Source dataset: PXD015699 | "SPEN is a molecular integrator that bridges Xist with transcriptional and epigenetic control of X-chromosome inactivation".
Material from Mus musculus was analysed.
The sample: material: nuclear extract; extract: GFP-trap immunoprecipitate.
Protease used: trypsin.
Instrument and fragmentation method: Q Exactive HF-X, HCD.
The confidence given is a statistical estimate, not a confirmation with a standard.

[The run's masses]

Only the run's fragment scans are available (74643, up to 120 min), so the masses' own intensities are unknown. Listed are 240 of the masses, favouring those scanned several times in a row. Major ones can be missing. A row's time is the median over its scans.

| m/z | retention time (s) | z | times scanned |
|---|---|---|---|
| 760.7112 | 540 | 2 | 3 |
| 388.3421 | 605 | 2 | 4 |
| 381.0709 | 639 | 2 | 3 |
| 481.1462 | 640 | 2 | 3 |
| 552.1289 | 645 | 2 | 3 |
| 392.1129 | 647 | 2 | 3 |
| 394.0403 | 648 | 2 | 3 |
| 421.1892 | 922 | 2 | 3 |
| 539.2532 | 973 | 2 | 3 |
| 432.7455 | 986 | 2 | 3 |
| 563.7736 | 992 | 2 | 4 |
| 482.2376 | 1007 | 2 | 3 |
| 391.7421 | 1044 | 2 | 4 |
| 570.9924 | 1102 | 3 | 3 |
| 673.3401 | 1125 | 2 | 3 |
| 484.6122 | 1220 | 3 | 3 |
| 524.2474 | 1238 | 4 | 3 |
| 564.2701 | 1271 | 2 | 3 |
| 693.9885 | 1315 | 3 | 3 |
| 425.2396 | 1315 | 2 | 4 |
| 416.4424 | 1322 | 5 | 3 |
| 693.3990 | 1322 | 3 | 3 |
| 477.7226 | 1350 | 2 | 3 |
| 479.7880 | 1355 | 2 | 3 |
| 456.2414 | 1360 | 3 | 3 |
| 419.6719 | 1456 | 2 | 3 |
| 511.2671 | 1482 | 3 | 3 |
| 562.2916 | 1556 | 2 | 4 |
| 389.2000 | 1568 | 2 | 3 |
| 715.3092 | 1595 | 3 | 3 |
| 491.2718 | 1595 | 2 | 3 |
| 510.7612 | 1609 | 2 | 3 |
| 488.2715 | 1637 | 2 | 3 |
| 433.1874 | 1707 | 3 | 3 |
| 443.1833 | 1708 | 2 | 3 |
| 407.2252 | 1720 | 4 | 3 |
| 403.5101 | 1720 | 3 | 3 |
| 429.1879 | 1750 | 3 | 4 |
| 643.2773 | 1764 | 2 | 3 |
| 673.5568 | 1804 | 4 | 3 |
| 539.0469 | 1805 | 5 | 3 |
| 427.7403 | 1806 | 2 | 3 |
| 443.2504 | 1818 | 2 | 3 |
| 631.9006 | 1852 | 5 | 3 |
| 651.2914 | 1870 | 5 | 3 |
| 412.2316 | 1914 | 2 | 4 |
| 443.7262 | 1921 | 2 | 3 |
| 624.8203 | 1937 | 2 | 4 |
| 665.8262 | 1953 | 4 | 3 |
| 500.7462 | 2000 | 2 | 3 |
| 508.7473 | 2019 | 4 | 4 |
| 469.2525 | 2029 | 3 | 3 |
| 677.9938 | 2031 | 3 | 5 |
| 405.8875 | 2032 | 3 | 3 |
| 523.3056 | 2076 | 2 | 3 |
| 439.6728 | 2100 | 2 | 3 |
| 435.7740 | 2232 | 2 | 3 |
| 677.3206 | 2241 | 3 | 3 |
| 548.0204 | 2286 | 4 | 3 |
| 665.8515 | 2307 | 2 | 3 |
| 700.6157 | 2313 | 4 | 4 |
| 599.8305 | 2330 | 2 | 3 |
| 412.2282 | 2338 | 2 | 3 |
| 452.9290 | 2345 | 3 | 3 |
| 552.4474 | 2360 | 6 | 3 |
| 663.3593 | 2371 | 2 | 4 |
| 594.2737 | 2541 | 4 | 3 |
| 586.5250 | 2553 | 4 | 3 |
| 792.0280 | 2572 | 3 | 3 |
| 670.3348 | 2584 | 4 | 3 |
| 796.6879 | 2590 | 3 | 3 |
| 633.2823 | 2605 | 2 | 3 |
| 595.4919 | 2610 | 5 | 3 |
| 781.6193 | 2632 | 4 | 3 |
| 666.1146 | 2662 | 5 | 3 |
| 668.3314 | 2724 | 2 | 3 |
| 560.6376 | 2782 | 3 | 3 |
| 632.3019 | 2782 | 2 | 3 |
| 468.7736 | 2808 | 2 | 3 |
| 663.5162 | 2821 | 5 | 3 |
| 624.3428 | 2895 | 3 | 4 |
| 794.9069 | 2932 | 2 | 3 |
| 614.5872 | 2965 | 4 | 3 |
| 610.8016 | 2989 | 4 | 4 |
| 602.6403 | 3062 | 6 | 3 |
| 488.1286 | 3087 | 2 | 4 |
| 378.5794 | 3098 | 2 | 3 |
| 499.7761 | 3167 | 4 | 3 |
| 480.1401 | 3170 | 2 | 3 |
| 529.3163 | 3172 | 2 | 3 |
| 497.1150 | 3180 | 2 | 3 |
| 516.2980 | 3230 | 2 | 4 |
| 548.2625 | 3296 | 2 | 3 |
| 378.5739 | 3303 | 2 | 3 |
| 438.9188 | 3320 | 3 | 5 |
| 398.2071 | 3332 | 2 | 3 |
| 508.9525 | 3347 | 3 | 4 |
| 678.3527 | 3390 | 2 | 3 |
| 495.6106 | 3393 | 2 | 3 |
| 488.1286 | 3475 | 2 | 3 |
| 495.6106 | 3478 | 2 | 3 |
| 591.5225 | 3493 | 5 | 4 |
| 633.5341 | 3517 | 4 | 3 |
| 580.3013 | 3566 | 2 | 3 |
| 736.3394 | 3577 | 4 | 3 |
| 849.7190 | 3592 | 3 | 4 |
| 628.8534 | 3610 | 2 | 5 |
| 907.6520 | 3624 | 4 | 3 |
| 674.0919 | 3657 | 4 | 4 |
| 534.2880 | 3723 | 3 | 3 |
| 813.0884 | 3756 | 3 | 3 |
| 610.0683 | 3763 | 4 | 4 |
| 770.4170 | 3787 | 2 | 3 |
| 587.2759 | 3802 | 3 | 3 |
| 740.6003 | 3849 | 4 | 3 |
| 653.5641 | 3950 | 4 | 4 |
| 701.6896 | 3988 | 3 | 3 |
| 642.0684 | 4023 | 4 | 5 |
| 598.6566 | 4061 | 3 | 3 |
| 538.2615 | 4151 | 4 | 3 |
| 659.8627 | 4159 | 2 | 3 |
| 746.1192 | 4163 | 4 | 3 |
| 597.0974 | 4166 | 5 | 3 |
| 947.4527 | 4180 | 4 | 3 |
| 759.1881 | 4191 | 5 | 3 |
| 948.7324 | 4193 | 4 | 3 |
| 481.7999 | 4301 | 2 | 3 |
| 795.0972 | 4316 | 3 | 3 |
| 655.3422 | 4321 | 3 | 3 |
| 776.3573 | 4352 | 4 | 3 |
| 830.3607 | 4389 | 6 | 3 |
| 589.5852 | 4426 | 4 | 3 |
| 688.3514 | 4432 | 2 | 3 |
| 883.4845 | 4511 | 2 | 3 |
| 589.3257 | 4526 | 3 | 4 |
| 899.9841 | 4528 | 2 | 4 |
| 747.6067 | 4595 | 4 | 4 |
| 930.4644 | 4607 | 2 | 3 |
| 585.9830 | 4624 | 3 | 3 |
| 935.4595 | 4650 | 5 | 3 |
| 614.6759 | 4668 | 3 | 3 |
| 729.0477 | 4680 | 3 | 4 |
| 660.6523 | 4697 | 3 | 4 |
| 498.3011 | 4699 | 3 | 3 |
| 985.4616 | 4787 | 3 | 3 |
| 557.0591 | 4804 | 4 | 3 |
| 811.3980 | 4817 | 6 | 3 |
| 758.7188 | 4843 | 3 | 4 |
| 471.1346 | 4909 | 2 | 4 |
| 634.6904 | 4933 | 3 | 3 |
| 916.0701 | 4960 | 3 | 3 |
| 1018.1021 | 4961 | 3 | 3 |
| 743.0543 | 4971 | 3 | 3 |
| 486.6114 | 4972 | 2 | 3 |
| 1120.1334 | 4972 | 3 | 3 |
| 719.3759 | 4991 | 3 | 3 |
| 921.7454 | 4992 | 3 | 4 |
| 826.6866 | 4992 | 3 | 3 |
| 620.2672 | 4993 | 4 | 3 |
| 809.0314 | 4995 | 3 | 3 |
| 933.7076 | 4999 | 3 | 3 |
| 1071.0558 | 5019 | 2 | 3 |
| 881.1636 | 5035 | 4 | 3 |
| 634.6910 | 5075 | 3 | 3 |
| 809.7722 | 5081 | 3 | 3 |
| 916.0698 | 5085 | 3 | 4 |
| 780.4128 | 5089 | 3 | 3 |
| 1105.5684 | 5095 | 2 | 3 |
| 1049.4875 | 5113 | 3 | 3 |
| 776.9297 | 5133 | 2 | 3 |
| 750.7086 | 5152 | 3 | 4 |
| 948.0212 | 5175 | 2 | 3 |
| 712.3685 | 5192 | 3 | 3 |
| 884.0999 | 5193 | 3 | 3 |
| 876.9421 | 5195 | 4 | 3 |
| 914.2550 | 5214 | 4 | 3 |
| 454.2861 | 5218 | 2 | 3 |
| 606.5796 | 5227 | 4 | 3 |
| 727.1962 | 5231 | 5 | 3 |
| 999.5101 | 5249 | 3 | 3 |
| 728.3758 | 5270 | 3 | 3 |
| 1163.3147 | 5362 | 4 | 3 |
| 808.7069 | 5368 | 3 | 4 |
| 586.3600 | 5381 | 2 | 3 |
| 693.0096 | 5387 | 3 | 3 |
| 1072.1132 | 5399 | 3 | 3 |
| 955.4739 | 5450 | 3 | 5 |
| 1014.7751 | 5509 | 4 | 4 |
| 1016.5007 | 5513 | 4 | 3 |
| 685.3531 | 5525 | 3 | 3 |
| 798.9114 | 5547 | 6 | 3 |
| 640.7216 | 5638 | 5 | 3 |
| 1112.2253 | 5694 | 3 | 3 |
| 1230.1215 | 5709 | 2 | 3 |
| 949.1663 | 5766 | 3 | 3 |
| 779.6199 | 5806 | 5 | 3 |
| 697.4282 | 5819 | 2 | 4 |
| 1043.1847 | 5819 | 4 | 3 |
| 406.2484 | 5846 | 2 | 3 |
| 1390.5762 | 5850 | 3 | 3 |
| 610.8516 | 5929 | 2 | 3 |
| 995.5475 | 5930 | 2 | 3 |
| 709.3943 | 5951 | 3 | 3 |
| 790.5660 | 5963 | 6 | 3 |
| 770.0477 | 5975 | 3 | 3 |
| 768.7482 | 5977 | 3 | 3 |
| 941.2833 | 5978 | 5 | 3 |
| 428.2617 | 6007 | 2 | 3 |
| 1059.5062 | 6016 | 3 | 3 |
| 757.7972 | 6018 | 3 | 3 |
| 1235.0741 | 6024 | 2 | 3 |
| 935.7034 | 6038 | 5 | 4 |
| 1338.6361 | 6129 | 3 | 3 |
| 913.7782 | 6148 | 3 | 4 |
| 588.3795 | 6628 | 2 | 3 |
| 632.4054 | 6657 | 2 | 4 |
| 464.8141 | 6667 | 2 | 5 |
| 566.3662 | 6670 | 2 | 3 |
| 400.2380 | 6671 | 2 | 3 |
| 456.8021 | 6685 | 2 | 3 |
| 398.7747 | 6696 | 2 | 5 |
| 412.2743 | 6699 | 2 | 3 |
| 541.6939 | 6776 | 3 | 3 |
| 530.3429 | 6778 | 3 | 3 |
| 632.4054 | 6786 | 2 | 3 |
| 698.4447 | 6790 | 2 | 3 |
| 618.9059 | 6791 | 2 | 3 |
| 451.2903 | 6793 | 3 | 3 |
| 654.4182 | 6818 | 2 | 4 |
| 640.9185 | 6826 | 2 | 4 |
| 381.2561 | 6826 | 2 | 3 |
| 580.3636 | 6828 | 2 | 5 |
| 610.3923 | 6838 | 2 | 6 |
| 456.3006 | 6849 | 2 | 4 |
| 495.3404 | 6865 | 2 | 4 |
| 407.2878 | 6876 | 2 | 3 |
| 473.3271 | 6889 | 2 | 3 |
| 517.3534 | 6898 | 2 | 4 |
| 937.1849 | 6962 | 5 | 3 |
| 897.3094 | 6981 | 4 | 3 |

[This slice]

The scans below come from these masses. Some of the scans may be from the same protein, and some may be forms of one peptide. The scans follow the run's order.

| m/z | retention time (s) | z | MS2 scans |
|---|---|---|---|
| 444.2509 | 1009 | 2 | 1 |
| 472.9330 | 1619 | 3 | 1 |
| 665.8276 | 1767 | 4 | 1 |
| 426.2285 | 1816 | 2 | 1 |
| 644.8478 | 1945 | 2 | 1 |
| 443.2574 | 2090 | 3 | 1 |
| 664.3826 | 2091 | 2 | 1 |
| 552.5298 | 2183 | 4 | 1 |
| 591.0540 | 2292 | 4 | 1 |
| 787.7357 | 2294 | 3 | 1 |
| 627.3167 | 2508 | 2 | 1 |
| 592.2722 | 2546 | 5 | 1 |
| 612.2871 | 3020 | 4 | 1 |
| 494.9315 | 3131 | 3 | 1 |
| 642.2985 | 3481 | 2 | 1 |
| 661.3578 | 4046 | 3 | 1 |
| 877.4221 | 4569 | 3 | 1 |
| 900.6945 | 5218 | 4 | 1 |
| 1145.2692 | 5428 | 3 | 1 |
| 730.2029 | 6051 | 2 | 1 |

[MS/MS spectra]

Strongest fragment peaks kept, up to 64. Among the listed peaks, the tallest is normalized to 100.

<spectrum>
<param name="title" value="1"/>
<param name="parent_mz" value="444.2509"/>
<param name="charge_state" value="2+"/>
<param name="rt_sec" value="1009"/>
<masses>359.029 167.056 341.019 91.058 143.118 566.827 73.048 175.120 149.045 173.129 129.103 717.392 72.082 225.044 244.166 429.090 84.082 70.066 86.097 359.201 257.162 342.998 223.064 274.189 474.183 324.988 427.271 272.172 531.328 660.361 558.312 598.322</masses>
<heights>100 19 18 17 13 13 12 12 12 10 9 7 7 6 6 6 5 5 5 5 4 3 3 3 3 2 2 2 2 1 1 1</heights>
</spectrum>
Call: AVGEKEVR
Estimated probability: 99%
Source protein: NADH dehydrogenase [ubiquinone] 1 alpha subcomplex subunit 9, mitochondrial (Ndufa9, Q9DC69)
Matched peaks: 72.082 (immonium V); 84.082 (immonium K-NH3); 143.118 (a2+); 175.120 (y1+); 257.162 (y2-NH3+); 274.189 (y2+); 359.201 (y6++); 531.328 (y4+); 717.392 (y6+)

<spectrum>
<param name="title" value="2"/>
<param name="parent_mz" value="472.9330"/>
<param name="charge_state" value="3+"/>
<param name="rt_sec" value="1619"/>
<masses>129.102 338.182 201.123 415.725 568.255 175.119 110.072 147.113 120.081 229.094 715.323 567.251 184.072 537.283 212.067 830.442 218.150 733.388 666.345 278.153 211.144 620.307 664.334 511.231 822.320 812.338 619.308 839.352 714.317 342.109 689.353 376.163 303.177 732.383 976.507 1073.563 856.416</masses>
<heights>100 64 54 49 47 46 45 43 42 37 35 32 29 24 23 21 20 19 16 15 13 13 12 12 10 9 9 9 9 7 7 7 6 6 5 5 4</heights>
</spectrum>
Call: KSKPPNVTAFEAK
Estimated probability: 90%
Source protein: Sal-like protein 1 (Sall1, Q9ER74)
Matched peaks: 120.081 (immonium F); 129.102 (y1-H2O+); 147.113 (y1+); 201.123 (y2-NH3+); 218.150 (y2+); 537.283 (y10++); 666.345 (y6+); 976.507 (y9+); 1073.563 (y10+)

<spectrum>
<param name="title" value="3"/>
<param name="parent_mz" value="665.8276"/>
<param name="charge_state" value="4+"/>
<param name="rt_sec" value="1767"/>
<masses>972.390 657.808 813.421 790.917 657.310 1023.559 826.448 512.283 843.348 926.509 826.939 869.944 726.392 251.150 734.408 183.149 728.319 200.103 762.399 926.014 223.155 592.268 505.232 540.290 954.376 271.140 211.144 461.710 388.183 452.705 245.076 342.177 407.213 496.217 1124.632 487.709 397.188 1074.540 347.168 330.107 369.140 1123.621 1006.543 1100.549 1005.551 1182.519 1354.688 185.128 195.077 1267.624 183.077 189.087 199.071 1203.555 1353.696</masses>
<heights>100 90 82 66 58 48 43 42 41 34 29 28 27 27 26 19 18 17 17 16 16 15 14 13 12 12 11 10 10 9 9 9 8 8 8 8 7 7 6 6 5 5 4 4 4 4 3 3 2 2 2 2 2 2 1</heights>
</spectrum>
Call: EHRQQNESAGSEAQEVIPRPAGNR
Estimated probability: 60%
Lower-ranked matches: something unlisted [40%]
Source protein: Smad nuclear-interacting protein 1 (Snip1, Q8BIZ6), if the peptide is right
Matched peaks: 388.183 (b6-H2O++); 397.188 (b6++); 452.705 (b7-H2O++); 461.710 (b7++); 496.217 (b8-H2O++); 505.232 (b8++); 762.399 (y14++); 790.917 (y15++); 869.944 (y17++)
Probable co-eluting peptide: HLSSTSDDEPLSSVNHAAK, 3+, precursor 665.65. Ions: 251.150 (b2+); 540.290 (y5+); 726.392 (y7+); 728.319 (b7+); 813.421 (y8+); 843.348 (b8+); 926.509 (y9+); 972.390 (b9+); 1023.559 (y10+); 1267.624 (y12+)

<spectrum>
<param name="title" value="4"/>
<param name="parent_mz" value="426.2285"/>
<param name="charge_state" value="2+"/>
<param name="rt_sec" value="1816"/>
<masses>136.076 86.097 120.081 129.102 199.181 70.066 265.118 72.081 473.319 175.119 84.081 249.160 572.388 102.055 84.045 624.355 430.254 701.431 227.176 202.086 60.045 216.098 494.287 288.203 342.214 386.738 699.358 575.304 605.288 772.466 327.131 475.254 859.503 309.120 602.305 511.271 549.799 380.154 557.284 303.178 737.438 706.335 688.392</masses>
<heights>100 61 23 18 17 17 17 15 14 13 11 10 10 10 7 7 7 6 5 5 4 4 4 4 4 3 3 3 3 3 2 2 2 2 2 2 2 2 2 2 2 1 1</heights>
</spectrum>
Call: not identified

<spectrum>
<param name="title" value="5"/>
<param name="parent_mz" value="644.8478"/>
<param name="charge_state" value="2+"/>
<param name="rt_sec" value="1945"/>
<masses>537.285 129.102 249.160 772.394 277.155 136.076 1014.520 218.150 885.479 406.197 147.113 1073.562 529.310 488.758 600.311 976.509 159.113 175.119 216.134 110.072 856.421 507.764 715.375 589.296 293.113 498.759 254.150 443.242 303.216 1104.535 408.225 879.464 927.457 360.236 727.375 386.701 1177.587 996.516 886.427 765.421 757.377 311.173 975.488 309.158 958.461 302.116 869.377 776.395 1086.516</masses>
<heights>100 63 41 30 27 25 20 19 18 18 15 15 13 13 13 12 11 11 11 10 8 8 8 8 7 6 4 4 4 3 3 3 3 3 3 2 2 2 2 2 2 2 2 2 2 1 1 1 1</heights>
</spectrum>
Compared with scan 2, this peptide measures about 128.10 Da lighter. Shared peaks include that scan's y1+, y2+, y9+, y10+ and y10++.
Call: SKPPNVTAFEAK
Estimated probability: 99%
Source protein: Sal-like protein 1 (Sall1, Q9ER74)
Matched peaks: 129.102 (y1-H2O+); 147.113 (y1+); 216.134 (b2+); 218.150 (y2+); 309.158 (int(PPN)); 311.173 (int(PNV)); 408.225 (int(PPNV)); 488.758 (y9++); 537.285 (y10++); 765.421 (y7+); 879.464 (y8+); 976.509 (y9+); 1073.562 (y10+)
Probable co-eluting peptide: LYELGGEPERK, 2+, precursor 645.84. Ions: 277.155 (b2+); 303.216 (y2+); 406.197 (b3+); 529.310 (y4+); 715.375 (y6+); 772.394 (y7+); 885.479 (y8+); 1014.520 (y9+); 1177.587 (y10+)

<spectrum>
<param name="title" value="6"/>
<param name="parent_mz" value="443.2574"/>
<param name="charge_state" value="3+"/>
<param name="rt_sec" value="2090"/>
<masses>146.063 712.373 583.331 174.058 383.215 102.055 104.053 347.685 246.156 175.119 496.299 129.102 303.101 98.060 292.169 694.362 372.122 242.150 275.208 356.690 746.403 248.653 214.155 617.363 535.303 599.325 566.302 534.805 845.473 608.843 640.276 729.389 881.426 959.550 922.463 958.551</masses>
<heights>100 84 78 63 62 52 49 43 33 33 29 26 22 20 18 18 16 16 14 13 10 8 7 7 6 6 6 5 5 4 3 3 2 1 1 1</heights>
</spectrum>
Call: LQQLVENIDKK
Estimated probability: 90%
Source protein: Sal-like protein 1 (Sall1, Q9ER74) (or a close relative)
Matched peaks: 102.055 (immonium E); 129.102 (y1-H2O+); 214.155 (a2+); 242.150 (b2+); 275.208 (y2+); 534.805 (y9-H2O++); 535.303 (y9-NH3++); 599.325 (y10-NH3++); 617.363 (y5+); 746.403 (y6+); 845.473 (y7+); 958.551 (y8+); 959.550 (y8+ isotope)

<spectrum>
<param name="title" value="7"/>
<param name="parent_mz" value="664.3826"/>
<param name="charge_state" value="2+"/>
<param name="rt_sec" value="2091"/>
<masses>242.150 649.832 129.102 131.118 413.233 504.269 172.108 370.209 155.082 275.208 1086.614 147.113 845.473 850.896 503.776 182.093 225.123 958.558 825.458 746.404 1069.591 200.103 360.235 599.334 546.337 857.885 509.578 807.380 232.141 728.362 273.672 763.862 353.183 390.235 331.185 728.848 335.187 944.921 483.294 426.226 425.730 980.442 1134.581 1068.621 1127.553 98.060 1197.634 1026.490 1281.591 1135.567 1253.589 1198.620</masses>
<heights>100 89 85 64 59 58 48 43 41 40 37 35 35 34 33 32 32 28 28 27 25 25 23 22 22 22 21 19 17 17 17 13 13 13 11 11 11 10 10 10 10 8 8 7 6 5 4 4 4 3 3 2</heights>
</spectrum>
Same neutral mass as scan 6, in a different charge state and at about the same time. The peaks in common include that scan's b2+, y2+, y6+, y7+ and y8+.
Call: LQQLVENIDKK
Estimated probability: 99%
Source protein: Sal-like protein 1 (Sall1, Q9ER74) (or a close relative)
Matched peaks: 129.102 (y1-H2O+); 147.113 (y1+); 225.123 (b2-NH3+); 242.150 (b2+); 275.208 (y2+); 353.183 (b3-NH3+); 370.209 (b3+); 390.235 (y3+); 483.294 (b4+); 746.404 (y6+); 845.473 (y7+); 958.558 (y8+); 1069.591 (y9-NH3+); 1086.614 (y9+)

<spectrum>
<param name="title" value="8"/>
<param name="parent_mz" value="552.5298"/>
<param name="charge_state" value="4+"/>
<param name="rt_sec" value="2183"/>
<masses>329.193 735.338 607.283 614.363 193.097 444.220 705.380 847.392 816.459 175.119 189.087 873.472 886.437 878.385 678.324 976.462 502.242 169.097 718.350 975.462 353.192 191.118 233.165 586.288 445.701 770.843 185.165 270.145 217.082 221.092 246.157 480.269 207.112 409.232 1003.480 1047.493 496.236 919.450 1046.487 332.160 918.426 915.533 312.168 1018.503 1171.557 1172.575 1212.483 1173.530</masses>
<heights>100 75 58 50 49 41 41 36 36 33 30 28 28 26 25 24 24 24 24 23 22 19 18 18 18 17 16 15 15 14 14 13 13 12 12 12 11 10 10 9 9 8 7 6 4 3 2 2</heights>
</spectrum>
Call: YRHSMTNLPAYPAPQAPHR
Estimated probability: 90%
Source protein: Probable E3 ubiquitin-protein ligase DTX2 (Dtx2, Q8R3P2)
Matched peaks: 175.119 (y1+); 332.160 (int(PAY)); 353.192 (y6++); 409.232 (y3+); 445.701 (b7++); 480.269 (y4+); 502.242 (b8++); 586.288 (b10++); 678.324 (b18+++); 705.380 (y6+); 873.472 (y8+); 1003.480 (b8+); 1171.557 (b10+)
Probable co-eluting peptide: IFRDGEEAGAYDGPR, 3+, precursor 551.59. Ions: 329.193 (y3+); 444.220 (y4+); 607.283 (y5+); 718.350 (b6+); 735.338 (y7+); 847.392 (b7+); 918.426 (b8+); 1046.487 (b10+)

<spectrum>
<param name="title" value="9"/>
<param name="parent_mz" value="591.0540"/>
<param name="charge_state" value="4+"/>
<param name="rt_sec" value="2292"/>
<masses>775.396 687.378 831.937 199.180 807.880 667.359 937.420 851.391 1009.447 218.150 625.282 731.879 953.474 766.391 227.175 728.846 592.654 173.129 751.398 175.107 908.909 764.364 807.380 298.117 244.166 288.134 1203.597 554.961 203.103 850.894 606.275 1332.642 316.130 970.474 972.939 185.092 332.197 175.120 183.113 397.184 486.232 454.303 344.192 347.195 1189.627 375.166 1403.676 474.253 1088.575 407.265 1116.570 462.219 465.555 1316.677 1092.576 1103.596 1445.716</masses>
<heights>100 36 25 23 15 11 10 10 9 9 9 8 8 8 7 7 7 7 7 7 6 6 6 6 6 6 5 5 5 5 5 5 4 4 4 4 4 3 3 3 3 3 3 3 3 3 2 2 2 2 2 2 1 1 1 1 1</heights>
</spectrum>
Call: TTTVSGAHQAFAPYNKPSLSGAR
Estimated probability: 60%
Lower-ranked matches: something unlisted [40%]
Source protein: Probable E3 ubiquitin-protein ligase DTX2 (Dtx2, Q8R3P2), if the peptide is right
Matched peaks: 175.107 (a2+); 175.120 (y1+); 185.092 (b2-H2O+); 203.103 (b2+); 344.192 (y7++); 687.378 (y7+); 1092.576 (y10+); 1189.627 (y11+)

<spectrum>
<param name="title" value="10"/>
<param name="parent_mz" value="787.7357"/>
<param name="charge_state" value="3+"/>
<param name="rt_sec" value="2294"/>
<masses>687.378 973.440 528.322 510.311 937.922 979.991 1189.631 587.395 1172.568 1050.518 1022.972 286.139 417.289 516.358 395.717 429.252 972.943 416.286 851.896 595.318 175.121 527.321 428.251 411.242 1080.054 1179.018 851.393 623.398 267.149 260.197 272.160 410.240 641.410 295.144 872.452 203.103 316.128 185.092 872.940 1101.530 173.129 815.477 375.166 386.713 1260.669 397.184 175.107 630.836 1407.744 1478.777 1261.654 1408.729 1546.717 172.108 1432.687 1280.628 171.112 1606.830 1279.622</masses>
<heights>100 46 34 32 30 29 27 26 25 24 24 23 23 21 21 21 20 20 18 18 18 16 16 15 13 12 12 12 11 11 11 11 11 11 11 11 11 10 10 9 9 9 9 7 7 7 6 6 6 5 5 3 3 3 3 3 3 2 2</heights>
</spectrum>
Call: TTTVSGAHQAFAPYNKPSLSGAR
Estimated probability: 99%
Source protein: Probable E3 ubiquitin-protein ligase DTX2 (Dtx2, Q8R3P2)
Matched peaks: 175.107 (a2+); 175.121 (y1+); 185.092 (b2-H2O+); 203.103 (b2+); 286.139 (b3-H2O+); 375.166 (int(PYN)); 595.318 (y11++); 630.836 (y12++); 687.378 (y7+); 815.477 (y8+); 872.452 (y16++); 979.991 (y19++); 1080.054 (y21++); 1101.530 (b11+); 1172.568 (b12+); 1189.631 (y11+); 1260.669 (y12+); 1407.744 (y13+); 1432.687 (b14+); 1478.777 (y14+); 1546.717 (b15+); 1606.830 (y15+)

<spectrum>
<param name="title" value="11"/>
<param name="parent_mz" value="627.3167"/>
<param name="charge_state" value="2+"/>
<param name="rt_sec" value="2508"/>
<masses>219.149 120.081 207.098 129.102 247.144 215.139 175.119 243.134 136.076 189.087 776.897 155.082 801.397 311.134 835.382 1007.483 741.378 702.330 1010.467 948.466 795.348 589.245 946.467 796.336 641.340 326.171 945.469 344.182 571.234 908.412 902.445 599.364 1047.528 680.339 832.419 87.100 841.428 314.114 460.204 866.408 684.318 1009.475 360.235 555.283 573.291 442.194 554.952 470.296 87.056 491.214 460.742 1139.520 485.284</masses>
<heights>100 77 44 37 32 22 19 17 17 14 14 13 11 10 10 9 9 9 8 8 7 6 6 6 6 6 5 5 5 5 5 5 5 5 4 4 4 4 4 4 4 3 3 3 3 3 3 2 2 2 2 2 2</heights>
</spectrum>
Call: FVEDSKEIVTS
Estimated probability: 99%
Source protein: Sal-like protein 1 (Sall1, Q9ER74)
Matched peaks: 120.081 (immonium F); 189.087 (y2-H2O+); 207.098 (y2+); 215.139 (int(EI-CO)); 219.149 (a2+); 243.134 (int(EI)); 247.144 (b2+); 460.204 (int(EDSK)); 470.296 (int(KEIV)); 491.214 (b4+); 835.382 (b7+); 948.466 (b8+); 1007.483 (y9+); 1047.528 (b9+)

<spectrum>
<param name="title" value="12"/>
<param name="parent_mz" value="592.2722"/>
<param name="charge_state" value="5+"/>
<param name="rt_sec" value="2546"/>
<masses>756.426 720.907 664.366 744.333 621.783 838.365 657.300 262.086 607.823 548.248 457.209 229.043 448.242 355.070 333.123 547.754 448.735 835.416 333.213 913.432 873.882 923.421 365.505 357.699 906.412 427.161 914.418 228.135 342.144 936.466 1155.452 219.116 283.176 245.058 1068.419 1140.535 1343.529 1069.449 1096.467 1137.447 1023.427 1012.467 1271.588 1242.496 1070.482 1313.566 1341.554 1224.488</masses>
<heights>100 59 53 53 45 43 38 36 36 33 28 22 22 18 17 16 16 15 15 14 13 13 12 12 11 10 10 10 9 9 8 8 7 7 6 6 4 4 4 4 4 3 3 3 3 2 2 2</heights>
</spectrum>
Call: no peptide assigned

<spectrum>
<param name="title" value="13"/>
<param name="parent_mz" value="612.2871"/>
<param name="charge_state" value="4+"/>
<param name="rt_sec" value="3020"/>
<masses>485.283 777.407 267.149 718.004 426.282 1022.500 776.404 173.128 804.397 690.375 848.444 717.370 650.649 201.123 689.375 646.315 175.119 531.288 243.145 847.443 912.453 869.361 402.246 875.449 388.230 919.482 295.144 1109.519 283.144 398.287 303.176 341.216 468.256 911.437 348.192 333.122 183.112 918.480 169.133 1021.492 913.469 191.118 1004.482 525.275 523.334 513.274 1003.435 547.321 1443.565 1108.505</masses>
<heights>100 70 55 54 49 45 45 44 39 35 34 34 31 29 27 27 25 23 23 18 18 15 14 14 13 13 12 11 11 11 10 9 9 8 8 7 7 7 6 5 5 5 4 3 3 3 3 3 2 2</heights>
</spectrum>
Call: unknown

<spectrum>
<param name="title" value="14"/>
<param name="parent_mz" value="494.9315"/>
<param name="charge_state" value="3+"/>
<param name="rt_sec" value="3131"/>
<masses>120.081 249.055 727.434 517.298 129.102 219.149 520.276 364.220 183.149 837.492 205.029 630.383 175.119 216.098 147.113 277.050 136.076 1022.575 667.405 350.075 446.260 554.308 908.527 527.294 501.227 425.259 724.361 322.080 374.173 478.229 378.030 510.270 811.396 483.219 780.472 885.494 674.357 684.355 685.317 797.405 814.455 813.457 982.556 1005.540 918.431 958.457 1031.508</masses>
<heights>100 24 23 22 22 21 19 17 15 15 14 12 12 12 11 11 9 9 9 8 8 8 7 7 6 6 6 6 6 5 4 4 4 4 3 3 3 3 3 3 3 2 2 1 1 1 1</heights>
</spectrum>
Call: LGNSEPSAPLAGLEK
Estimated probability: 99%
Source protein: Sal-like protein 1 (Sall1, Q9ER74)
Matched peaks: 129.102 (y1-H2O+); 147.113 (y1+); 364.220 (y7++); 446.260 (y4+); 483.219 (b5-H2O+); 501.227 (b5+); 517.298 (y5+); 630.383 (y6+); 685.317 (b7+); 727.434 (y7+); 982.556 (y10+)
Probable co-eluting peptide: KNVGQFSGFPFEK, 3+, precursor 495.59. Ions: 520.276 (y4+); 527.294 (b5+); 674.357 (b6+); 724.361 (y6+); 811.396 (y7+)

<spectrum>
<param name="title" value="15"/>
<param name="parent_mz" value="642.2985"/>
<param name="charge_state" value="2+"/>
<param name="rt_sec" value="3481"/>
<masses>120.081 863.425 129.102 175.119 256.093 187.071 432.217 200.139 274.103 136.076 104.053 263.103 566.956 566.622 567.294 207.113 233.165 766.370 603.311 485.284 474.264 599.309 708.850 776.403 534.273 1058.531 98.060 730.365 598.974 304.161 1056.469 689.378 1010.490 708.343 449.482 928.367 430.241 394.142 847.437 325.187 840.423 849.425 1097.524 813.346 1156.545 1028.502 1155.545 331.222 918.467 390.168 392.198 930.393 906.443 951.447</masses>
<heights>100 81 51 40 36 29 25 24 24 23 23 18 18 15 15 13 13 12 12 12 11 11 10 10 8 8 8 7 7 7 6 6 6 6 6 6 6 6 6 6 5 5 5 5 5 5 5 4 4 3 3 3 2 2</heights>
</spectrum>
Call: DASFPYEAVER
Estimated probability: 99%
Source protein: A-kinase anchor protein 1, mitochondrial (Akap1, O08715)
Matched peaks: 120.081 (immonium F); 136.076 (immonium Y); 175.119 (y1+); 187.071 (b2+); 256.093 (b3-H2O+); 274.103 (b3+); 304.161 (y2+); 390.168 (int(PYE)); 432.217 (y7++); 474.264 (y4+); 603.311 (y5+); 766.370 (y6+); 863.425 (y7+); 1010.490 (y8+); 1097.524 (y9+)
Probable co-eluting peptide: FDMIFIVKDEHNEER, 3+, precursor 641.31. Ions: 263.103 (b2+); 394.142 (b3+); 813.346 (y6+); 1056.469 (y8+); 1155.545 (y9+)

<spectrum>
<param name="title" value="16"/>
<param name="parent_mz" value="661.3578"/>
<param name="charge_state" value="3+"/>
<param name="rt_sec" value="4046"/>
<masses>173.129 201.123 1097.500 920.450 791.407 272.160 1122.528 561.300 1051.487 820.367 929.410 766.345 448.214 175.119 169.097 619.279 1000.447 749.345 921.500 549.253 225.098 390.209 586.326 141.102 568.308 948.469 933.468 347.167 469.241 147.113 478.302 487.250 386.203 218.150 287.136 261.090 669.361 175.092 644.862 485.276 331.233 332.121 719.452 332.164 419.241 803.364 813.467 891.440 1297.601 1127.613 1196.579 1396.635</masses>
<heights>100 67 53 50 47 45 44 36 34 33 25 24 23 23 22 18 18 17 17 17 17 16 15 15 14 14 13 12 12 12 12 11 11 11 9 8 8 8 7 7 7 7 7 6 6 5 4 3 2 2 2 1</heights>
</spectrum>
Call: KEQFSEALQTTQIFLAK
Estimated probability: 99%
Source protein: Dystonin (Dst, Q91ZU6)
Matched peaks: 147.113 (y1+); 201.123 (y2-NH3+); 218.150 (y2+); 331.233 (y3+); 386.203 (b3+); 478.302 (y4+); 749.345 (b6+); 803.364 (b7-NH3+); 933.468 (b8+)

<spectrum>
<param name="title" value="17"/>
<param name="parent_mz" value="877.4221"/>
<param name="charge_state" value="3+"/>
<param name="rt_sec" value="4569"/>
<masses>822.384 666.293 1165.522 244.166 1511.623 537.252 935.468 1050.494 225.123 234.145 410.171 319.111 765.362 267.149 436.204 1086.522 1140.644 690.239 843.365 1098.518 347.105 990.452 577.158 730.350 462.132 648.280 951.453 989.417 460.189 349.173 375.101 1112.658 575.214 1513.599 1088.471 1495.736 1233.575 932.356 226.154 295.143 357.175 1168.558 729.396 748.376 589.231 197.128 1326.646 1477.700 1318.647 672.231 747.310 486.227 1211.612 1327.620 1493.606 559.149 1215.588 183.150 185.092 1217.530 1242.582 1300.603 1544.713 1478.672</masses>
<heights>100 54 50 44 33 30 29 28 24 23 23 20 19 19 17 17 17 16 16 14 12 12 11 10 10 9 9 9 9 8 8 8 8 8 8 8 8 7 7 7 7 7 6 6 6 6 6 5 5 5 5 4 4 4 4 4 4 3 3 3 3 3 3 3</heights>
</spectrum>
Call: FFDLQMQMLDKFPMEGGQKDPK
Estimated probability: 90%
Source protein: SH3 and PX domain-containing protein 2B (Sh3pxd2b, A2AAY5)
Matched peaks: 226.154 (y2-H2O+); 244.166 (y2+); 267.149 (a2+); 295.143 (b2+); 410.171 (b3+); 486.227 (y9-H2O++); 729.396 (y7+); 730.350 (y13-NH3++); 951.453 (b15++); 1086.522 (y10+); 1168.558 (y20++); 1215.588 (y11-H2O+); 1233.575 (y11+); 1242.582 (b21++); 1544.713 (b12+)

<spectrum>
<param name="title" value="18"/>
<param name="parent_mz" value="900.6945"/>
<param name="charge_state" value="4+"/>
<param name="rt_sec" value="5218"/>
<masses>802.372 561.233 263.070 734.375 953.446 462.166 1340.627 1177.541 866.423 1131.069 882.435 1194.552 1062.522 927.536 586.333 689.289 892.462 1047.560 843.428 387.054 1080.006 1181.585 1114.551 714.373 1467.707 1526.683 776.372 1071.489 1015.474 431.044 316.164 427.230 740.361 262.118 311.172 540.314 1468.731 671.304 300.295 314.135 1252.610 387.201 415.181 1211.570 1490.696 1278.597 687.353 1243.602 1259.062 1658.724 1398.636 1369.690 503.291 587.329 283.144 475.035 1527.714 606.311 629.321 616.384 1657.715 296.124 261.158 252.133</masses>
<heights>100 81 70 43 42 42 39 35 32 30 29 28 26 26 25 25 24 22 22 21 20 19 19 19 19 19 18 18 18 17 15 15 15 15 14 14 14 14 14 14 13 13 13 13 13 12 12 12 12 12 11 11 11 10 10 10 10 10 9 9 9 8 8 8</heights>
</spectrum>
Call: no confident match
Several fragments fit a peptide of similar m/z: SPETQQMLQMWYDLDEESRWK, 3+, precursor 900.74. Ions: 314.135 (b3+); 415.181 (b4+); 671.304 (b6+); 1062.522 (y8+); 1177.541 (y9+); 1526.683 (y11+)

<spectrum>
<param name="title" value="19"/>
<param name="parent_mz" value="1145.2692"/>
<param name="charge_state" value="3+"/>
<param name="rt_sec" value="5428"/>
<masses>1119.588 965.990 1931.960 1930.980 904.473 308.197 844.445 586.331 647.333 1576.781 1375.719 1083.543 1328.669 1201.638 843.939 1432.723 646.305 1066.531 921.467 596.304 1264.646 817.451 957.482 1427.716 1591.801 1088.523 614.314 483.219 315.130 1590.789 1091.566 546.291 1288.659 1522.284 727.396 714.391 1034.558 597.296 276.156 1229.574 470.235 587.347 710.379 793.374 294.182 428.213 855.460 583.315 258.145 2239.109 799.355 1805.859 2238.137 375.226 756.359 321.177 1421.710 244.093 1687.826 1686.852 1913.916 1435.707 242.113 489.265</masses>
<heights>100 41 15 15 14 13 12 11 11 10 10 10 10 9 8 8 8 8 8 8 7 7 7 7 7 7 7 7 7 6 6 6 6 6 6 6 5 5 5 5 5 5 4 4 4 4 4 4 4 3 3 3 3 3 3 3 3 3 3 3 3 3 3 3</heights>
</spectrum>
Call: ANEISVIQNGGIPPIPGSLGSGSSSPISGLTGNVEK
Estimated probability: 99%
Source protein: a variant or close relative of Sal-like protein 1 (Sall1, Q9ER74)
Matched peaks: 242.113 (int(PGS)); 244.093 (int(NE)); 258.145 (y2-H2O+); 276.156 (y2+); 308.197 (int(IPP)); 315.130 (b3+); 375.226 (y3+); 428.213 (b4+); 489.265 (y4+); 546.291 (y5+); 596.304 (b6-H2O+); 597.296 (b6-NH3+); 614.314 (b6+); 647.333 (y6+); 710.379 (b7-NH3+); 727.396 (b7+); 817.451 (y8+); 855.460 (b8+); 904.473 (y9+); 957.482 (y21-NH3++); 965.990 (y21++); 1066.531 (b11-NH3+); 1083.543 (b11+); 1119.588 (y24++); 1201.638 (y12+); 1288.659 (y13+); 1375.719 (y14+); 1432.723 (y15+); 1576.781 (y17+); 1913.916 (y21-NH3+); 1930.980 (y21+); 2238.137 (y24+)

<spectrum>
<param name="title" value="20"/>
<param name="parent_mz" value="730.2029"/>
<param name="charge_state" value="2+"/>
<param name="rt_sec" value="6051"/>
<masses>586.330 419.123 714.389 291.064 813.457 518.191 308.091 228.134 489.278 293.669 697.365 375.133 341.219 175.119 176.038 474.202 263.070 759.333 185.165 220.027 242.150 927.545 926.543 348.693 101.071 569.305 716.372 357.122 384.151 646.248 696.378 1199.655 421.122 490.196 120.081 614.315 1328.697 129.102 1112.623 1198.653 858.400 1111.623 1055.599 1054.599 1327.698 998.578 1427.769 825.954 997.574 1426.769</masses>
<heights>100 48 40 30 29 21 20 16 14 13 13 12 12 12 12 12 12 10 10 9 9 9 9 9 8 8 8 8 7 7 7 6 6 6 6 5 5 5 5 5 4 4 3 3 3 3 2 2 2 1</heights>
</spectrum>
Call: unassigned

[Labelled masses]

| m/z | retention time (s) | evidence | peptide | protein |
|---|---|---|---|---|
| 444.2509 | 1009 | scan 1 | AVGEKEVR | Ndufa9 |
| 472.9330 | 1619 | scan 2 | KSKPPNVTAFEAK | Sall1 |
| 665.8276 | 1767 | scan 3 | EHRQQNESAGSEAQEVIPRPAGNR (uncertain) | Snip1, if the peptide is right |
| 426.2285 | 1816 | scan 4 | not assigned | - |
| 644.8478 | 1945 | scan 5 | SKPPNVTAFEAK | Sall1 |
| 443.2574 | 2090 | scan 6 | LQQLVENIDKK | Sall1 (or a close relative) |
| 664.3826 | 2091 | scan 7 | LQQLVENIDKK | Sall1 (or a close relative) |
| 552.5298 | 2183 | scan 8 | YRHSMTNLPAYPAPQAPHR | Dtx2 |
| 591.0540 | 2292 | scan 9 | TTTVSGAHQAFAPYNKPSLSGAR (uncertain) | Dtx2, if the peptide is right |
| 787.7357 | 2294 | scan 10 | TTTVSGAHQAFAPYNKPSLSGAR | Dtx2 |
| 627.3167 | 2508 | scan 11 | FVEDSKEIVTS | Sall1 |
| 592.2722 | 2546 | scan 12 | not assigned | - |
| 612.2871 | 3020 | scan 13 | not assigned | - |
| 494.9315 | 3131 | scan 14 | LGNSEPSAPLAGLEK | Sall1 |
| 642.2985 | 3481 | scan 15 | DASFPYEAVER | Akap1 |
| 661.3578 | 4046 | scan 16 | KEQFSEALQTTQIFLAK | Dst |
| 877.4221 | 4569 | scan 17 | FFDLQMQMLDKFPMEGGQKDPK | Sh3pxd2b |
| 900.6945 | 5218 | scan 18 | not assigned | - |
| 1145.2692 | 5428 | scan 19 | ANEISVIQNGGIPPIPGSLGSGSSSPISGLTGNVEK | a variant or close relative of Sall1 |
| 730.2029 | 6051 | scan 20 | not assigned | - |

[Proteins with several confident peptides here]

- Scans 2, 5, 6, 7, 11, 14 and 19: 6 peptides of Sal-like protein 1 (Sall1, Q9ER74) or of its close relatives.
- Scans 8 and 10: 2 peptides of Probable E3 ubiquitin-protein ligase DTX2 (Dtx2, Q8R3P2). These scans cover residues 214-255 of its 619 residues. Scan 9 may belong here too.